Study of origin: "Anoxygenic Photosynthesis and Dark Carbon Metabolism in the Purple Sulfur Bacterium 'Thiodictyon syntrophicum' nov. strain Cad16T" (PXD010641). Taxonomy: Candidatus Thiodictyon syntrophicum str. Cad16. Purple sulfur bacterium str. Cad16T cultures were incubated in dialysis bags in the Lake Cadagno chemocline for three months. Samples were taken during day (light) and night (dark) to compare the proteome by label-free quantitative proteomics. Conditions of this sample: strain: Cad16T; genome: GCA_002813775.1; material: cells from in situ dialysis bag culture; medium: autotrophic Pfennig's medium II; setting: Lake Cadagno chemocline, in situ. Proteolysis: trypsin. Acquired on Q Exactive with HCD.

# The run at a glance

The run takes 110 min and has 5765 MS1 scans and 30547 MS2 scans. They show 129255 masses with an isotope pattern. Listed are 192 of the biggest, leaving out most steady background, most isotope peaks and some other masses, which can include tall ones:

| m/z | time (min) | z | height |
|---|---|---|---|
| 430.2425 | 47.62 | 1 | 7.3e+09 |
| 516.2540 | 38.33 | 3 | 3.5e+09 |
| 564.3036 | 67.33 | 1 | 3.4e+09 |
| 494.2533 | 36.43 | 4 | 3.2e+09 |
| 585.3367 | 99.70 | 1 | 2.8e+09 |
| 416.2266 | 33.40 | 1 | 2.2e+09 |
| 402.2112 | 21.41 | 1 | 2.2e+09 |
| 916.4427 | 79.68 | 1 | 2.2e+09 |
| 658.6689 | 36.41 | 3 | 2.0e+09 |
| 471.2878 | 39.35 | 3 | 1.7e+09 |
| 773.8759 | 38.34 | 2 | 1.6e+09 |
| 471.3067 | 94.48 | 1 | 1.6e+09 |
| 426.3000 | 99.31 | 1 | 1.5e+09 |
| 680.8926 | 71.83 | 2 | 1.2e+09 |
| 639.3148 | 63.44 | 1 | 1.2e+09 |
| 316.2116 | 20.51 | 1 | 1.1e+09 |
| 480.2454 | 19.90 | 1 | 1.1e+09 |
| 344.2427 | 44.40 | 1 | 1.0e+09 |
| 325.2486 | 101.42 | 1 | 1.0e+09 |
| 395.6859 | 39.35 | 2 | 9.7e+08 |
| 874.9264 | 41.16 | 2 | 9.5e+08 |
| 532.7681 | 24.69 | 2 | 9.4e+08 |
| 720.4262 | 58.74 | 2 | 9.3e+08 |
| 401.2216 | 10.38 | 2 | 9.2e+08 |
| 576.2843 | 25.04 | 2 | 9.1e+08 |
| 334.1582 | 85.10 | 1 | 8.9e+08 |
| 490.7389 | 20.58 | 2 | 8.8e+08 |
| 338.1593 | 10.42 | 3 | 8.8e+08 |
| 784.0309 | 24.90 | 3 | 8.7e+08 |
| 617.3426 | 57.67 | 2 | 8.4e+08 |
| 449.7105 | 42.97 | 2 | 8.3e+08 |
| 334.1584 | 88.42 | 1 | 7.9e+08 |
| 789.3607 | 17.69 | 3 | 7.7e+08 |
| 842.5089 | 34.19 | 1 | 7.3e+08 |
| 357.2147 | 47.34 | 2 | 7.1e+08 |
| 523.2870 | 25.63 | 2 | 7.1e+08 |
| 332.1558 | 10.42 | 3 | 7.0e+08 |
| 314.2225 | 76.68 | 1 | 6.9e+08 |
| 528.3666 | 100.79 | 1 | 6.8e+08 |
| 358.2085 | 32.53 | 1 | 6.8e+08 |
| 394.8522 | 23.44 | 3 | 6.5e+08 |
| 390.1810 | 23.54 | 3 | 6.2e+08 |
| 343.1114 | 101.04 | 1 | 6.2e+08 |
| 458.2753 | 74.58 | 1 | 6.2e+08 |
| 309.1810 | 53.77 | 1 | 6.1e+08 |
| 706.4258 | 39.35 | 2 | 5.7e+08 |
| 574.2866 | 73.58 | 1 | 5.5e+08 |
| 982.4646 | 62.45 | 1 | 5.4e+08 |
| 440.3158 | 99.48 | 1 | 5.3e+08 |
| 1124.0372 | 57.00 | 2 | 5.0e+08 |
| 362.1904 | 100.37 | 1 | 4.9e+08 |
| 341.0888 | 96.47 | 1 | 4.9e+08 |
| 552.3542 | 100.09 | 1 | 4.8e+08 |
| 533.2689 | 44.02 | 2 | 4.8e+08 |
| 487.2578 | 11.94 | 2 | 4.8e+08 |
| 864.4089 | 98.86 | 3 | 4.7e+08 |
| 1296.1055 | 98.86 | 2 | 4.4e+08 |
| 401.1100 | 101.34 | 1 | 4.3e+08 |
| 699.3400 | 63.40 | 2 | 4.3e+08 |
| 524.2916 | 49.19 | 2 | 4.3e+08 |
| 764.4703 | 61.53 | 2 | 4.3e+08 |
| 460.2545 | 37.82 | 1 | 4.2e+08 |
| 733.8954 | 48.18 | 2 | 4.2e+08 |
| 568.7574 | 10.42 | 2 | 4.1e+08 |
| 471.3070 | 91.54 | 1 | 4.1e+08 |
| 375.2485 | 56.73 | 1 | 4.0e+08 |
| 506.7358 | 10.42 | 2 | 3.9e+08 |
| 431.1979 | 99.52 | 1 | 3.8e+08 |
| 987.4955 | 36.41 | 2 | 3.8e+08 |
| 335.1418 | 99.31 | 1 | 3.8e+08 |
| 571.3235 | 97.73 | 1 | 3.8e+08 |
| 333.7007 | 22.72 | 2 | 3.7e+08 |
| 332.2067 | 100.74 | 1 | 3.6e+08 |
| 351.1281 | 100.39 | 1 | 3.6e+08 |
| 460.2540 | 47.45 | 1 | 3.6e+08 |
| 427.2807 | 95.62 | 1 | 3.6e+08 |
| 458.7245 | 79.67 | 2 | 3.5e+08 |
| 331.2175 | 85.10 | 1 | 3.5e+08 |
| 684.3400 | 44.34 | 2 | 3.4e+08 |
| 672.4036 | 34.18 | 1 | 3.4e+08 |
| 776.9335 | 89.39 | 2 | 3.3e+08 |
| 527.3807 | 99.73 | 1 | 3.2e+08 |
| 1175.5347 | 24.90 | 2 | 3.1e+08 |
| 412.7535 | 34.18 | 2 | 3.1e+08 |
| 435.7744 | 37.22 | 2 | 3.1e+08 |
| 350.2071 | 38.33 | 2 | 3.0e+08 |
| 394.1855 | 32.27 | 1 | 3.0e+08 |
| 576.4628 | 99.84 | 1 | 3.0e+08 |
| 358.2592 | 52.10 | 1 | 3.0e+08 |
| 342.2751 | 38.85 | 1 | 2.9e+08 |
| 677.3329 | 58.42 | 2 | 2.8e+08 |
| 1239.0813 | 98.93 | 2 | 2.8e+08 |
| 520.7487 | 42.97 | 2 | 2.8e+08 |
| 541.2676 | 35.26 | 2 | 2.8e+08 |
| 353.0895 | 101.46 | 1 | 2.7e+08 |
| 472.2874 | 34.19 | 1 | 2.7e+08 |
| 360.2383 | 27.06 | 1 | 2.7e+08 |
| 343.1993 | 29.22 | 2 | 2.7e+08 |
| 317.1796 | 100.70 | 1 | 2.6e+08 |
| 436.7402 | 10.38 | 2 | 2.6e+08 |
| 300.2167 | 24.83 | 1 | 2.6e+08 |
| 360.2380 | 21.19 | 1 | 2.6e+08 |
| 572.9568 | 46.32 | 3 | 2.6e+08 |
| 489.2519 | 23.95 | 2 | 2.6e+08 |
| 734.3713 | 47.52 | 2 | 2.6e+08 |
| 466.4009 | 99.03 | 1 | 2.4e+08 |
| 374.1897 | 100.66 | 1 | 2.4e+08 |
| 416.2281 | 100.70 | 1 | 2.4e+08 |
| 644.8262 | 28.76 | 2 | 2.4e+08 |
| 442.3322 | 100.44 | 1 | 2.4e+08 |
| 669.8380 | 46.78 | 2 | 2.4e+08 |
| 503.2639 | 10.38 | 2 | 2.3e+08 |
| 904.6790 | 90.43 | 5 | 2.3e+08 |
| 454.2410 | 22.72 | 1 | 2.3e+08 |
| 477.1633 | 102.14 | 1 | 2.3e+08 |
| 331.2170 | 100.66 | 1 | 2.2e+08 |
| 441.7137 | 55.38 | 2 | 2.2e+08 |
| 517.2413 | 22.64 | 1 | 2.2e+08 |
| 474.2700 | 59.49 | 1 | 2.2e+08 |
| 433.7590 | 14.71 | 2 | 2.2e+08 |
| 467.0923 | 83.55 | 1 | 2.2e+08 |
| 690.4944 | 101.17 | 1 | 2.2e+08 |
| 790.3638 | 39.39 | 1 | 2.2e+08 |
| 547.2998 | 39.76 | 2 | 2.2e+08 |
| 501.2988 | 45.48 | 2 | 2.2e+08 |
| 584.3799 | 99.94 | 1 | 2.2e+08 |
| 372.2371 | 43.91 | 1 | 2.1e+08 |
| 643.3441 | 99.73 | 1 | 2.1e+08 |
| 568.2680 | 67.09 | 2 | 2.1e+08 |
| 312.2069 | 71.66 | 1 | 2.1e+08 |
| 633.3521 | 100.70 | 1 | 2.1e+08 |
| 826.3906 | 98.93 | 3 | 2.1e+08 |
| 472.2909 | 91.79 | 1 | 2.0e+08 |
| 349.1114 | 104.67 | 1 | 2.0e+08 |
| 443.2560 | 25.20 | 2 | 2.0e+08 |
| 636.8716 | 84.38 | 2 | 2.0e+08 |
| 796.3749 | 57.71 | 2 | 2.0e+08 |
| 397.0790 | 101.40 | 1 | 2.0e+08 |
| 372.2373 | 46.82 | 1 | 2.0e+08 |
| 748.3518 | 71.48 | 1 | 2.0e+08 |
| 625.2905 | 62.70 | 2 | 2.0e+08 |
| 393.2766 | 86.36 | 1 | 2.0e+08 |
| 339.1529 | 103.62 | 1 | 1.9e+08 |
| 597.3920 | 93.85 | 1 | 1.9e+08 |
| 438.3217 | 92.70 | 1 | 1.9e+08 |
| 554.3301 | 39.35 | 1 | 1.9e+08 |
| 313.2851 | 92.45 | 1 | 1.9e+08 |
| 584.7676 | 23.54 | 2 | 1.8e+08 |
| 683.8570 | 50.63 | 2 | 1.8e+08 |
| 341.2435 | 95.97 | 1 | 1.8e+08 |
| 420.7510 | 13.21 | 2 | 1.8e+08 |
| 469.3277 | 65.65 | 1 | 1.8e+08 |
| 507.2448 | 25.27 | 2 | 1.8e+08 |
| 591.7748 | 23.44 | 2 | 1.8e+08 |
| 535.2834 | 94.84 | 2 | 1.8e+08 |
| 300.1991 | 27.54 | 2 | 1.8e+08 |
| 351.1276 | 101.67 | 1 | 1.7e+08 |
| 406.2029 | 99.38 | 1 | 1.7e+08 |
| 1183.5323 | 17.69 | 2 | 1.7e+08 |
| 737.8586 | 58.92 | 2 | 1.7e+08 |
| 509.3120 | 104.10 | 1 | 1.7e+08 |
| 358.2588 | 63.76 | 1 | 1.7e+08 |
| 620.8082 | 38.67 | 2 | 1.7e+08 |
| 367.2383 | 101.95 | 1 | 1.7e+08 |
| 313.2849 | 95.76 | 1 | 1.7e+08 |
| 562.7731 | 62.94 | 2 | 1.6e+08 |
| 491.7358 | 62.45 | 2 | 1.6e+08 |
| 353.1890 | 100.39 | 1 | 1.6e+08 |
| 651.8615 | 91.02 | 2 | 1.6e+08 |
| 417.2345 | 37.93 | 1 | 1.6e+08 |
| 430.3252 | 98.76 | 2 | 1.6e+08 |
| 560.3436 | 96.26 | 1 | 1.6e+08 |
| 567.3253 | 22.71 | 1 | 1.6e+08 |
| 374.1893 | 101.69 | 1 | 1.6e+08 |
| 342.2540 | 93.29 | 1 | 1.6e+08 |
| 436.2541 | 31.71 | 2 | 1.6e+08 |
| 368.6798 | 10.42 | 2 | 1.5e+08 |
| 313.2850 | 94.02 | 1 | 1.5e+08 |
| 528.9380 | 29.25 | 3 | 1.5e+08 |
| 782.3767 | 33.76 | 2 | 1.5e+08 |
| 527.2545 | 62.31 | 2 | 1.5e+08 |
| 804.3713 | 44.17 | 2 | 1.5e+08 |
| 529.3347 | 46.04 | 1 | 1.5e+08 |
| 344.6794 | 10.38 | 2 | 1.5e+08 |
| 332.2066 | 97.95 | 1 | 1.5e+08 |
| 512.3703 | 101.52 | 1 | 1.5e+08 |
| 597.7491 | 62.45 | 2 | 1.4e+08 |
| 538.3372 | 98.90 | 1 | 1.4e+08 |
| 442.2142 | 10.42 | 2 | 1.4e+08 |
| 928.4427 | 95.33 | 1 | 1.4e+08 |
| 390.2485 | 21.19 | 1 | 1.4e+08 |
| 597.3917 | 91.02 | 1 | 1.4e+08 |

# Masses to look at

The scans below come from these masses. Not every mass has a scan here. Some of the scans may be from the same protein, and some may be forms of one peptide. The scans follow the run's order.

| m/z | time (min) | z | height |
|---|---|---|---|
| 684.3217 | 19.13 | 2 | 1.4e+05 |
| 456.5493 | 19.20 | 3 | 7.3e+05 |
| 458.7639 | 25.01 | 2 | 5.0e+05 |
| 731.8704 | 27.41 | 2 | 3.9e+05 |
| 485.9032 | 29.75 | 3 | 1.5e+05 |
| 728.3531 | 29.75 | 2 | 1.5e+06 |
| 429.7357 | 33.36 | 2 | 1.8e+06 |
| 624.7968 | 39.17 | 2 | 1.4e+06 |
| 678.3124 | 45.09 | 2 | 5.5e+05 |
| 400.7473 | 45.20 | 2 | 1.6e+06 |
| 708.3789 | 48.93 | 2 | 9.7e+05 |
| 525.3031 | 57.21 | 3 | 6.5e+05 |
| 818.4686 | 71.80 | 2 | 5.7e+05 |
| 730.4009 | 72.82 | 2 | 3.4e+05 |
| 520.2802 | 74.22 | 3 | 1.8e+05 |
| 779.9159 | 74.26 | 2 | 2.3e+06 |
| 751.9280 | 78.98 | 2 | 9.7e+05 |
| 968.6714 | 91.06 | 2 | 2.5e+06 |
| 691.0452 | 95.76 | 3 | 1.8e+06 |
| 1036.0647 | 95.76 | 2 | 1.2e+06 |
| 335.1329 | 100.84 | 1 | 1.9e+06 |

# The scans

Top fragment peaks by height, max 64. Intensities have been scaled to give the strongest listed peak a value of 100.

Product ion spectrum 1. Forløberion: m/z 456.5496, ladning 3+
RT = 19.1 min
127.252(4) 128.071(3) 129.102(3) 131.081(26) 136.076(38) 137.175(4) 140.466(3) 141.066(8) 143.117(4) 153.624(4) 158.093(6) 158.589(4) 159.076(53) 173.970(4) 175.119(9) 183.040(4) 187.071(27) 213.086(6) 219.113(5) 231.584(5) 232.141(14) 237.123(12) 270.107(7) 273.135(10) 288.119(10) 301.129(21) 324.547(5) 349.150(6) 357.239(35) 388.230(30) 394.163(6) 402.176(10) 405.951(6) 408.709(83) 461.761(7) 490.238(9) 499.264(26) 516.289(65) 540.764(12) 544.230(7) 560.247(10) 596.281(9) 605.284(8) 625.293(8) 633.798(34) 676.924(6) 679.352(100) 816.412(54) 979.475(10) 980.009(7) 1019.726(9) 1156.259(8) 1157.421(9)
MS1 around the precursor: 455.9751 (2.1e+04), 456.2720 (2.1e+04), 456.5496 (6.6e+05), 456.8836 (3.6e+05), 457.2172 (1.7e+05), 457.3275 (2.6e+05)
Assigned peaks:
175.119 y1 +R
232.141 y2 +G
388.230 y4 +GV
516.289 y5 +Q
679.352 y6 +Y
816.412 y7 +H
408.709 y7²⁺
979.475 y8 +Y
490.238 y8²⁺
540.764 y9²⁺ +T
605.284 y10²⁺ +E
633.798 y11²⁺ +G
159.076 b2 +TG
288.119 b3 +E
158.093 y1-NH3
499.264 y5-NH3
596.281 y10-H2O²⁺
141.066 b2-H2O
270.107 b3-H2O
131.081 a2
187.071 internal GE
273.135 internal YH-CO
301.129 internal YH
349.150 internal YQG
394.163 internal ETY
402.176 internal TYH
136.076 immonium Y
Top hit: TGETYHYQGVGR
Confidence: almost certain, 99%
From: Uncharacterized protein (THSYN_15405, A0A2K8U9B9, Candidatus Thiodictyon)

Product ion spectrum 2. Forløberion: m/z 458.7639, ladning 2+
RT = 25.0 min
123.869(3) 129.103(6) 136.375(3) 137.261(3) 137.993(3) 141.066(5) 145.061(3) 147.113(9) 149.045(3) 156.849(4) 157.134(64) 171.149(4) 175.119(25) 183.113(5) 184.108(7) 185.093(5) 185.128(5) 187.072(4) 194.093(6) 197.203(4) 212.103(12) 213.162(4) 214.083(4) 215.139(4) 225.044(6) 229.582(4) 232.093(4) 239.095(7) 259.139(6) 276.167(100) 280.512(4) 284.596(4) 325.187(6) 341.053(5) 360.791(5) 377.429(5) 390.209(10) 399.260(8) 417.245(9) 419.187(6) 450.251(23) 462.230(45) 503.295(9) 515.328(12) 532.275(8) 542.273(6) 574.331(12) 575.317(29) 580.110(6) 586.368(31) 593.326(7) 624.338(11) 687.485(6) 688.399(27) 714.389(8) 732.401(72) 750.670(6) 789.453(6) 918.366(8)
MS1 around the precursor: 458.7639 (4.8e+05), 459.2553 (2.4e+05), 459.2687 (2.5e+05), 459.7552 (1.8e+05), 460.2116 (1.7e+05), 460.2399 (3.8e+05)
Assigned peaks:
175.119 y1 +R
276.167 y2 +T
390.209 y4 +GG
503.295 y5 +L
574.331 y6 +A
732.401 y8 +GT
185.128 b2 +AI
259.139 y2-NH3
714.389 y8-H2O
325.187 b4-H2O
157.134 a2
450.251 precursor-NH3²⁺
Top hit: AIGTALGGTR
Confidence: almost certain, 99%
From: Uncharacterized protein (THSYN_15405, A0A2K8U9B9, Candidatus Thiodictyon)

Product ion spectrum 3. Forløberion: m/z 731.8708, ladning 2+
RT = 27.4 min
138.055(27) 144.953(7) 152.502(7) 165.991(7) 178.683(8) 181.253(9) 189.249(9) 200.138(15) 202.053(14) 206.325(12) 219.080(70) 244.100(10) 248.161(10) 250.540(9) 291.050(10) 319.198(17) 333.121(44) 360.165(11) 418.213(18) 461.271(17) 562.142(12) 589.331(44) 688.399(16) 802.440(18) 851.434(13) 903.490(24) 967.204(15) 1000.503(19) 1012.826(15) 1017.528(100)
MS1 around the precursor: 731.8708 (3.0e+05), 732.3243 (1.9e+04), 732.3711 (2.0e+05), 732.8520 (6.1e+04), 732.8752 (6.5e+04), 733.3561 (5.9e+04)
Assigned peaks:
248.161 y2 +TK
319.198 y3 +A
461.271 y5 +AA
589.331 y7 +GA
688.399 y8 +V
802.440 y9 +N
903.490 y10 +T
1017.528 y11 +N
219.080 b2 +AM(ox)
333.121 b3 +N
1000.503 y11-NH3
Top hit: AM(ox)NINTNVGAAAATK
Confidence: almost certain, 99%
From: Uncharacterized protein (THSYN_15405, A0A2K8U9B9, Candidatus Thiodictyon)

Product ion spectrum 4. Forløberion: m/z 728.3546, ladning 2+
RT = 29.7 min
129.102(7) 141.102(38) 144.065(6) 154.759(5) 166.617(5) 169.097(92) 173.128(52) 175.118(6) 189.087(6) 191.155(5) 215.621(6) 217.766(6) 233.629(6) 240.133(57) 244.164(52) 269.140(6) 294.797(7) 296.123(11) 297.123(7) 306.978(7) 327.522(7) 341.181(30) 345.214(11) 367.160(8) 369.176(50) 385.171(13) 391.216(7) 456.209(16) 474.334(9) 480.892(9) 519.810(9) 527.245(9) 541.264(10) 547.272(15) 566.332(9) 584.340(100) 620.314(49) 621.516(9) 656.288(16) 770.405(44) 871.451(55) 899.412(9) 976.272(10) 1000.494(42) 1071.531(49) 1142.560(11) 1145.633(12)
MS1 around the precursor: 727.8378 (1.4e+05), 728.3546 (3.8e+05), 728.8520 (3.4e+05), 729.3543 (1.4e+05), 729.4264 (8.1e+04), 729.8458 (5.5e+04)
Assigned peaks:
244.164 y2 +PK
345.214 y3 +T
584.340 y6 +PAA
770.405 y8 +AD
871.451 y9 +T
1000.494 y10 +E
1071.531 y11 +A
1142.560 y12 +A
620.314 y13²⁺ +P
385.171 b4
456.209 b5 +A
129.102 y1-H2O
566.332 y6-H2O
341.181 y7-H2O²⁺
296.123 b3-H2O
367.160 b4-H2O
189.087 a2
141.102 internal PA-CO
169.097 internal PA
240.133 internal PAA
369.176 internal PAAE
541.264 internal PAAETA
Top hit: DTPAAETADPAATPK
Confidence: almost certain, 99%
From: Uncharacterized protein (THSYN_15405, A0A2K8U9B9, Candidatus Thiodictyon)

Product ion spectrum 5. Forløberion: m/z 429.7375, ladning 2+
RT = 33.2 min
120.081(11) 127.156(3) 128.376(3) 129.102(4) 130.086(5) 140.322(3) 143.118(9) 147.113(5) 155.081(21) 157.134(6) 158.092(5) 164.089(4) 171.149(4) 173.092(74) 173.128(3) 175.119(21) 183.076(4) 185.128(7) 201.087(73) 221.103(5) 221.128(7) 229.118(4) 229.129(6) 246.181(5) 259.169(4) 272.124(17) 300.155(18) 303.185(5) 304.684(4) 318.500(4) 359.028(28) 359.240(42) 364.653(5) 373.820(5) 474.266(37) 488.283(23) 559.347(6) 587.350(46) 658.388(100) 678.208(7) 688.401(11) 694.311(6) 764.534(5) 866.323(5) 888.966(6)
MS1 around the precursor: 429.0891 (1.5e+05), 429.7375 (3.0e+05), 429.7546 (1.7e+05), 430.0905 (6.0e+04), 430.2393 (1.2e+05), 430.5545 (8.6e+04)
Assigned peaks:
175.119 y1 +R
359.240 y3 +LA
474.266 y4 +D
587.350 y5 +L
658.388 y6 +A
201.087 b2 +AE
272.124 b3 +A
158.092 y1-NH3
229.129 y2-NH3
183.076 b2-H2O
173.092 a2
157.134 internal AL-CO
185.128 internal AL
229.118 internal LD
300.155 internal ALD
Top hit: AEALDLAR
Confidence: almost certain, 99%
From: Uncharacterized protein (THSYN_15405, A0A2K8U9B9, Candidatus Thiodictyon)

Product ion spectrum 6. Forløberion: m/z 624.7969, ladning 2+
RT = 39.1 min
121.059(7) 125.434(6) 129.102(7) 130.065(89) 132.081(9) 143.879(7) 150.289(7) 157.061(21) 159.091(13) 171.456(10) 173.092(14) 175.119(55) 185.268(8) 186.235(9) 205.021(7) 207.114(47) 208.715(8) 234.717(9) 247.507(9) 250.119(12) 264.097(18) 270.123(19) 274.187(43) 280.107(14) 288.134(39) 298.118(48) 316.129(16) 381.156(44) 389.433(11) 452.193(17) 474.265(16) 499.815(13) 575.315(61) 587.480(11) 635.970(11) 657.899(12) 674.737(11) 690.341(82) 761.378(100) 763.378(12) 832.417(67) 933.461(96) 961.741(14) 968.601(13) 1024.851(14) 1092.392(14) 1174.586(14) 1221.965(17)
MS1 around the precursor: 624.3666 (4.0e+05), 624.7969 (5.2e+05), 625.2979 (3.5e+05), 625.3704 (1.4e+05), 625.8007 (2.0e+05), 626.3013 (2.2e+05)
Assigned peaks:
175.119 y1 +R
274.187 y2 +V
474.265 y4 +AE
575.315 y5 +T
690.341 y6 +D
761.378 y7 +A
832.417 y8 +A
933.461 y9 +T
316.129 b2 +EW
298.118 b2-H2O
288.134 a2
173.092 internal TA
159.091 immonium W
Top hit: EWTAADTAEVR
Confidence: almost certain, 99%
From: Uncharacterized protein (THSYN_15405, A0A2K8U9B9, Candidatus Thiodictyon)

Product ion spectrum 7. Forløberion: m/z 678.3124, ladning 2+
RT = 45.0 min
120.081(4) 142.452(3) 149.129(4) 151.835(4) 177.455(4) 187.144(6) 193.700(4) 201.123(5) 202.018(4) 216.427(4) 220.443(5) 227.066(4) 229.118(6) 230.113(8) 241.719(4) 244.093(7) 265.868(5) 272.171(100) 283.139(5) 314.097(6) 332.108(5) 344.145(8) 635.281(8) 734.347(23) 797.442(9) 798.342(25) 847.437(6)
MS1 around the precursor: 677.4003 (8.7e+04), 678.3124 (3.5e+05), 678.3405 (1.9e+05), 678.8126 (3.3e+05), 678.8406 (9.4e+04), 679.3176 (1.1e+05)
Assigned peaks:
272.171 y2 +PR
635.281 y5 +TM(ox)D
798.342 y6 +Y
229.118 b2 +LD
344.145 b3 +D
734.347 y6-CH4SO
201.123 a2
314.097 internal DDT-H2O
332.108 internal DDT
Top hit: LDDTLYTM(ox)DPR
Confidence: almost certain, 99%
From: Uncharacterized protein (THSYN_15405, A0A2K8U9B9, Candidatus Thiodictyon)

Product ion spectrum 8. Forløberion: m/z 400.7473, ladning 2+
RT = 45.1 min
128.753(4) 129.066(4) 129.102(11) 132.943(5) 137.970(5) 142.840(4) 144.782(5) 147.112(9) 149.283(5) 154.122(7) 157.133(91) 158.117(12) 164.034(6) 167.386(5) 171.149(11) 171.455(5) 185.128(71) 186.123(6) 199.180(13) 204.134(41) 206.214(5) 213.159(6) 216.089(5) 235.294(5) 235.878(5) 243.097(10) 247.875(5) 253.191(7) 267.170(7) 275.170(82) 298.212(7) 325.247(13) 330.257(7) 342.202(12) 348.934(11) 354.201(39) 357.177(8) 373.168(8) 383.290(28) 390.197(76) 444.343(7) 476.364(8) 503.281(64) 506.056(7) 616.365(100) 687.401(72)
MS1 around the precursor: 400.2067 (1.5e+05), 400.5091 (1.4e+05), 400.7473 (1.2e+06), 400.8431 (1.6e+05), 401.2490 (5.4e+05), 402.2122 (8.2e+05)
Assigned peaks:
147.112 y1 +K
204.134 y2 +G
275.170 y3 +A
390.197 y4 +D
503.281 y5 +L
616.365 y6 +L
687.401 y7 +A
185.128 b2 +LA
298.212 b3 +L
129.102 y1-H2O
186.123 y2-H2O
373.168 y4-NH3
157.133 a2
129.066 internal AG
342.202 internal LLD
357.177 internal LDAG
Top hit: LALLDAGK
Confidence: almost certain, 99%
From: Uncharacterized protein (THSYN_15405, A0A2K8U9B9, Candidatus Thiodictyon)

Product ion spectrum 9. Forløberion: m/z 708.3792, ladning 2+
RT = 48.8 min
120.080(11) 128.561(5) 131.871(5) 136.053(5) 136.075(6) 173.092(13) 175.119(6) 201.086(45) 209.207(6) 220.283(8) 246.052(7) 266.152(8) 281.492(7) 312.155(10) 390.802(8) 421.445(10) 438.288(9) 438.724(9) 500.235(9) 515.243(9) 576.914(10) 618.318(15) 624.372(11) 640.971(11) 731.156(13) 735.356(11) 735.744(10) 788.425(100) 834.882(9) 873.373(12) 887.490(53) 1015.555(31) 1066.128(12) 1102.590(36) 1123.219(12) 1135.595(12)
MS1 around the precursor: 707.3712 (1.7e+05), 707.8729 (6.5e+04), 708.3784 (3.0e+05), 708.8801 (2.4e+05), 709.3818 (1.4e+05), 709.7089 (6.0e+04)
Assigned peaks:
175.119 y1 +R
618.318 y6
788.425 y8 +GI
887.490 y9 +V
1015.555 y11 +GA
1102.590 y12 +S
201.086 b2 +AE
173.092 a2
Top hit: AELSGAVGIETGGVR
Confidence: almost certain, 99%
From: Uncharacterized protein (THSYN_15405, A0A2K8U9B9, Candidatus Thiodictyon)

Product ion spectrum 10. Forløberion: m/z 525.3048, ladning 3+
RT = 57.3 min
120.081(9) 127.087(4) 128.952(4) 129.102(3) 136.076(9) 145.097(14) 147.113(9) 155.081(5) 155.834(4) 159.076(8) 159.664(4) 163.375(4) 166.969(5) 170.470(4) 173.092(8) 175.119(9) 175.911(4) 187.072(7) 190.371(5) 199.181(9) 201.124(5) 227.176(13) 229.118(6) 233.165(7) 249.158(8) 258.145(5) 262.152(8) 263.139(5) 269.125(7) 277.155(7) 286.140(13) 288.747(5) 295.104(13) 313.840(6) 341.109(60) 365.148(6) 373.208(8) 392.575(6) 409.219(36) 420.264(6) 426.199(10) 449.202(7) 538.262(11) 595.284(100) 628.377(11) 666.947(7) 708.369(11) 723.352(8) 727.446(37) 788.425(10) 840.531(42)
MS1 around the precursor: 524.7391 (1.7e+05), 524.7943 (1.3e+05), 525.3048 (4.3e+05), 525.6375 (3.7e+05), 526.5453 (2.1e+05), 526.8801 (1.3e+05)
Assigned peaks:
147.113 y1 +K
373.208 y3 +PE
628.377 y5 +VR
727.446 y6 +V
840.531 y7 +L
173.092 b2 +AT
129.102 y1-H2O
258.145 y2-H2O
155.081 b2-H2O
145.097 a2
286.140 internal GEV
449.202 internal GEVY
136.076 immonium Y
Top hit: ATGEVYLLVVRPEK
Confidence: highly likely, 85%
From: Uncharacterized protein (THSYN_15405, A0A2K8U9B9, Candidatus Thiodictyon)

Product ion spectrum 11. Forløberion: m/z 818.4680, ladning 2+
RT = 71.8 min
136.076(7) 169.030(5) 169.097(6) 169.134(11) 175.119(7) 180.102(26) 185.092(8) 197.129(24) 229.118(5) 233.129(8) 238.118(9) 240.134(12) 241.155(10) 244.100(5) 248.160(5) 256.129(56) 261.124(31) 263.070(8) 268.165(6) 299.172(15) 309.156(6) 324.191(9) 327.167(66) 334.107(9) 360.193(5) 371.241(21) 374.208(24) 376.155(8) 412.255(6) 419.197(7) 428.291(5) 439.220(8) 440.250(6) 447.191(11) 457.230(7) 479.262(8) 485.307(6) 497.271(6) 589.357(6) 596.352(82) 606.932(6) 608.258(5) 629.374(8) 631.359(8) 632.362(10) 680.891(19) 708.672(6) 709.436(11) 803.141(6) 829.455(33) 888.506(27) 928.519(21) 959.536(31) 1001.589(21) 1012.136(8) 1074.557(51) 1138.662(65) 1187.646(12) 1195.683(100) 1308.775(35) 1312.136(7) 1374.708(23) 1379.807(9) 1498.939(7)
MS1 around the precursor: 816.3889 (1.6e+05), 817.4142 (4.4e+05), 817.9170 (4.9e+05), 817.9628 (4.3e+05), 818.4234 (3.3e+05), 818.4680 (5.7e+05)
Assigned peaks:
175.119 y1 +R
629.374 y5
829.455 y7 +AE
928.519 y8 +V
1138.662 y10 +PL
1195.683 y11 +G
1308.775 y12 +L
1379.807 y13 +A
185.092 b2 +SP
256.129 b3 +A
327.167 b4 +A
440.250 b5 +L
497.271 b6 +G
238.118 b3-H2O
309.156 b4-H2O
479.262 b6-H2O
299.172 a4
412.255 a5
169.097 internal PA
229.118 internal EV
240.134 internal PAA
268.165 internal LGP
Top hit: SPAALGPLVAEVQVQR with an M+1 precursor
Confidence: almost certain, 99%
From: Uncharacterized protein (THSYN_15405, A0A2K8U9B9, Candidatus Thiodictyon)

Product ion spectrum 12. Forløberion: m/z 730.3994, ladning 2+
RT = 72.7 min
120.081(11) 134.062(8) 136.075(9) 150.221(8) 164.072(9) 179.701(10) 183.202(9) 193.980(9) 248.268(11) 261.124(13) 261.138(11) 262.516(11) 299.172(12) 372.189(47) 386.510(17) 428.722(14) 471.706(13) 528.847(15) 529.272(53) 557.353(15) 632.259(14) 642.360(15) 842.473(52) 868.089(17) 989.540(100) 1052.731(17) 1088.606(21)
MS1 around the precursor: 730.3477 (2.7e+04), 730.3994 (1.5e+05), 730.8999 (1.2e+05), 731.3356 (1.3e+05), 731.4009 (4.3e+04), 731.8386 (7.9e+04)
Assigned peaks:
529.272 y4
642.360 y5 +L
842.473 y7 +SL
989.540 y8 +F
1088.606 y9 +V
372.189 b4
299.172 internal QAV
120.081 immonium F
Top hit: TAQAVFSLLPQER
Confidence: highly likely, 90%
From: Uncharacterized protein (THSYN_15405, A0A2K8U9B9, Candidatus Thiodictyon)

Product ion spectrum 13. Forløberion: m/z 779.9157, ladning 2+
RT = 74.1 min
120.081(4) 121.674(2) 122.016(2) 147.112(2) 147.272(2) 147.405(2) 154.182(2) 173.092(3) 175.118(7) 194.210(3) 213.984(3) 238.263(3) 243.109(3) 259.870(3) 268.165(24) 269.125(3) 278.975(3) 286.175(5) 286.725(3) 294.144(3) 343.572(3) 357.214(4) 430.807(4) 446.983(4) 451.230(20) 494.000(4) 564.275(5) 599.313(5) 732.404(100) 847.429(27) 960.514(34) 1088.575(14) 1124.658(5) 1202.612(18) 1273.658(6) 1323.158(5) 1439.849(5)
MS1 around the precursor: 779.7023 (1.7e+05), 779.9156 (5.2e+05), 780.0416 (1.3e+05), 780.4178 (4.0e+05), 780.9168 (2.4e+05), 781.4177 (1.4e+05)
Assigned peaks:
175.118 y1 +R
451.230 y3 +FE
732.404 y6 +PAI
847.429 y7 +D
960.514 y8 +L
1088.575 y9 +Q
1202.612 y10 +N
1273.658 y11 +A
173.092 b2 +AT
286.175 b3 +L
357.214 b4 +A
599.313 b6 +NQ
268.165 b3-H2O
243.109 internal NQ
120.081 immonium F
Top hit: ATLANQLDPAIFER
Confidence: almost certain, 99%
From: Uncharacterized protein (THSYN_15405, A0A2K8U9B9, Candidatus Thiodictyon)

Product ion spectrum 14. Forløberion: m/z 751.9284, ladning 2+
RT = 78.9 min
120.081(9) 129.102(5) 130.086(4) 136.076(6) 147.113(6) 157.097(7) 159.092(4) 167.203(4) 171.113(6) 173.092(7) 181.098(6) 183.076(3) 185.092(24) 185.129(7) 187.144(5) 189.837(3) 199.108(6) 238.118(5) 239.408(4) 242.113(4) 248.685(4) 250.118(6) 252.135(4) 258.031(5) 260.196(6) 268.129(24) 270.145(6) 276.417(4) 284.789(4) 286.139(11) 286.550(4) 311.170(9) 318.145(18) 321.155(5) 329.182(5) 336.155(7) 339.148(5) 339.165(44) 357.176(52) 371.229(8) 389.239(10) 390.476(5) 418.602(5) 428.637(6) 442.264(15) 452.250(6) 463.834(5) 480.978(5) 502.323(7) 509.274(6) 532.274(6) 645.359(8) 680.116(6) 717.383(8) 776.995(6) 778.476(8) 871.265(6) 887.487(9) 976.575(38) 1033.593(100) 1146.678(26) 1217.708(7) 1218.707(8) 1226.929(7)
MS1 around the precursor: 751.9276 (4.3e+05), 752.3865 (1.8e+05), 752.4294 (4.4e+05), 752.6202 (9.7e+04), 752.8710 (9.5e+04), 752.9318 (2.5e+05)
Assigned peaks:
147.113 y1 +K
260.196 y2 +L
389.239 y3 +E
502.323 y4 +I
778.476 y6 +YL
976.575 y8 +PT
1033.593 y9 +G
1146.678 y10 +L
1217.708 y11 +A
185.092 b2 +SP
286.139 b3 +T
357.176 b4 +A
129.102 y1-H2O
130.086 y1-NH3
371.229 y3-H2O
268.129 b3-H2O
339.165 b4-H2O
452.250 b5-H2O
509.274 b6-H2O
157.097 a2
329.182 a4
171.113 internal LG
173.092 internal TA
181.098 internal PT-H2O
185.129 internal AL
199.108 internal PT
252.135 internal PTA-H2O
270.145 internal PTA
717.383 internal PTYLIE
136.076 immonium Y
1218.707 y11 M+1
Top hit: SPTALGPTYLIELK
Confidence: almost certain, 99%
From: Uncharacterized protein (THSYN_15405, A0A2K8U9B9, Candidatus Thiodictyon)

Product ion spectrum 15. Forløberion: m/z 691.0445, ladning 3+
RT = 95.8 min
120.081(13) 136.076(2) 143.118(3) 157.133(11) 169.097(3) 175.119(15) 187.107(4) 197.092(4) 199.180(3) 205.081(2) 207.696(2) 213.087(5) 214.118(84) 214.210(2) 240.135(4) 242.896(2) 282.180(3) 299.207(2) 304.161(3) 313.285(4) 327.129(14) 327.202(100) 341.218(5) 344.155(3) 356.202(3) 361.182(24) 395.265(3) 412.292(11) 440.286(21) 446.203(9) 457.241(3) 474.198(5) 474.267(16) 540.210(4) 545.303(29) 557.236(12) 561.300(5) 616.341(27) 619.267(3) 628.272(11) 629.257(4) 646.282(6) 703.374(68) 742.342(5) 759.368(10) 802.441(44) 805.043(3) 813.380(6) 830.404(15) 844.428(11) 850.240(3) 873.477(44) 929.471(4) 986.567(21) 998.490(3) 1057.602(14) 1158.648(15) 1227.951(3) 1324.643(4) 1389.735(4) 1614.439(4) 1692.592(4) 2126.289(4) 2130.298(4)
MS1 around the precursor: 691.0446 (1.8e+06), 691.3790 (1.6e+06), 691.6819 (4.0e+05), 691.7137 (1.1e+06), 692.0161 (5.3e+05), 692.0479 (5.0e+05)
Assigned peaks:
175.119 y1 +R
304.161 y2 +E
361.182 y3 +G
474.267 y4 +L
545.303 y5 +A
616.341 y6 +A
703.374 y7 +S
802.441 y8 +V
873.477 y9 +A
986.567 y10 +L
1057.602 y11 +A
1158.648 y12 +T
214.118 b2 +VN
327.202 b3 +L
440.286 b4 +I
344.155 y3-NH3
457.241 y4-NH3
197.092 b2-NH3
299.207 a3
412.292 a4
169.097 internal VS-H2O
187.107 internal VS
213.087 internal PD
327.129 internal PDN
341.218 internal NLI
474.198 internal PDNF
646.282 internal PDNFTA
120.081 immonium F
Top hit: VNLIPDNFTALAVSAALGER
Confidence: almost certain, 99%
From: Uncharacterized protein (THSYN_15405, A0A2K8U9B9, Candidatus Thiodictyon)

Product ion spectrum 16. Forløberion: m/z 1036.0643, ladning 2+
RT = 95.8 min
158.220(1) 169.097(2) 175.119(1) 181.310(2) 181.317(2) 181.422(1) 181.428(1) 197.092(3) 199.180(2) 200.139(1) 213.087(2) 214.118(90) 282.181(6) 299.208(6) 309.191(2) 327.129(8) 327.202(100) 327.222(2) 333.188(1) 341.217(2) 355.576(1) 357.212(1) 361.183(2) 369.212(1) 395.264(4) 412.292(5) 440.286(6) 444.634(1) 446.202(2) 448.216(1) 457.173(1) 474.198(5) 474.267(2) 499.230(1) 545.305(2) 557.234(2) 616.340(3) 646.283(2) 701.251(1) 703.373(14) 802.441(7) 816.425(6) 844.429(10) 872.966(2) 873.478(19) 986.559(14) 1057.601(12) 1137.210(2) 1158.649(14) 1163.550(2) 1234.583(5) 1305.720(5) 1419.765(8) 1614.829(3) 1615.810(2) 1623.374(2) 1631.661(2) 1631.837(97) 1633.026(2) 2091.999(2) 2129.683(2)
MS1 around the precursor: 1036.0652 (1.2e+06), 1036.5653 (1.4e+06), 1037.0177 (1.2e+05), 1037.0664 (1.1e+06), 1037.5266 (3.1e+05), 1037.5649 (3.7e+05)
The same neutral mass as scan 15, in a different charge state and at about the same time. Shared peaks include that scan's y5, y6, y7, y8, y9, y10, y11 and y12.
Assigned peaks:
175.119 y1 +R
361.183 y3 +GE
474.267 y4 +L
545.305 y5 +A
616.340 y6 +A
703.373 y7 +S
802.441 y8 +V
873.478 y9 +A
986.559 y10 +L
1057.601 y11 +A
1158.649 y12 +T
1305.720 y13 +F
1419.765 y14 +N
1631.837 y16 +PD
816.425 y16²⁺
872.966 y17²⁺ +I
214.118 b2 +VN
327.202 b3 +L
440.286 b4 +I
197.092 b2-NH3
309.191 b3-H2O
299.208 a3
412.292 a4
213.087 internal PD
327.129 internal PDN
341.217 internal NLI
357.212 internal TALA
474.198 internal PDNF
646.283 internal PDNFTA
Top hit: VNLIPDNFTALAVSAALGER
Confidence: almost certain, 99%
From: Uncharacterized protein (THSYN_15405, A0A2K8U9B9, Candidatus Thiodictyon)
Apparently also in the isolation window: SPIAELVEAGFDPWIDSAR (2+), giving y3 333.188, b4 369.212, y4 448.216, y7 844.429, y10 1163.550, y11 1234.583

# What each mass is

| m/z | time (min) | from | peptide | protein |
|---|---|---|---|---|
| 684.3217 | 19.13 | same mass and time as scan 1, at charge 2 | TGETYHYQGVGR | Uncharacterized protein (A0A2K8U9B9) |
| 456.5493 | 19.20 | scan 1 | TGETYHYQGVGR | Uncharacterized protein (A0A2K8U9B9) |
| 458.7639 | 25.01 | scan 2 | AIGTALGGTR | Uncharacterized protein (A0A2K8U9B9) |
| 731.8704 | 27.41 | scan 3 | AM(ox)NINTNVGAAAATK | Uncharacterized protein (A0A2K8U9B9) |
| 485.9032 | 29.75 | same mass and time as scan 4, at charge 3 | DTPAAETADPAATPK | Uncharacterized protein (A0A2K8U9B9) |
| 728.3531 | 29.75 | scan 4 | DTPAAETADPAATPK | Uncharacterized protein (A0A2K8U9B9) |
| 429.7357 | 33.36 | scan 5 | AEALDLAR | Uncharacterized protein (A0A2K8U9B9) |
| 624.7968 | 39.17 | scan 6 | EWTAADTAEVR | Uncharacterized protein (A0A2K8U9B9) |
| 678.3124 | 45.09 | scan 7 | LDDTLYTM(ox)DPR | Uncharacterized protein (A0A2K8U9B9) |
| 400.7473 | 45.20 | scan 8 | LALLDAGK | Uncharacterized protein (A0A2K8U9B9) |
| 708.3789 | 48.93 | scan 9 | AELSGAVGIETGGVR | Uncharacterized protein (A0A2K8U9B9) |
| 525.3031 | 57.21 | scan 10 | ATGEVYLLVVRPEK | Uncharacterized protein (A0A2K8U9B9) |
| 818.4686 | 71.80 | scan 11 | SPAALGPLVAEVQVQR with an M+1 precursor | Uncharacterized protein (A0A2K8U9B9) |
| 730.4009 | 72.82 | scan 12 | TAQAVFSLLPQER | Uncharacterized protein (A0A2K8U9B9) |
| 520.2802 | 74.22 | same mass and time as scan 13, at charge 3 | ATLANQLDPAIFER | Uncharacterized protein (A0A2K8U9B9) |
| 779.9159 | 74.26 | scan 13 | ATLANQLDPAIFER | Uncharacterized protein (A0A2K8U9B9) |
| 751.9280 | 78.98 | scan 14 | SPTALGPTYLIELK | Uncharacterized protein (A0A2K8U9B9) |
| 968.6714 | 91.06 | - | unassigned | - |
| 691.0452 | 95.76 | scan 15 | VNLIPDNFTALAVSAALGER | Uncharacterized protein (A0A2K8U9B9) |
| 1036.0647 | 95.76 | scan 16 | VNLIPDNFTALAVSAALGER | Uncharacterized protein (A0A2K8U9B9) |
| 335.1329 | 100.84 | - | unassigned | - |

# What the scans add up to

- Scans 1, 2, 3, 4, 5, 6, 7, 8, 9, 10, 11, 12, 13, 14, 15 and 16: 15 peptides of Uncharacterized protein (THSYN_15405, A0A2K8U9B9, Candidatus Thiodictyon). These scans cover residues 388-400, 502-521, 527-534, 539-564, 614-654, 692-705, 789-829, 847-869 and 903-912 of its 1377 residues.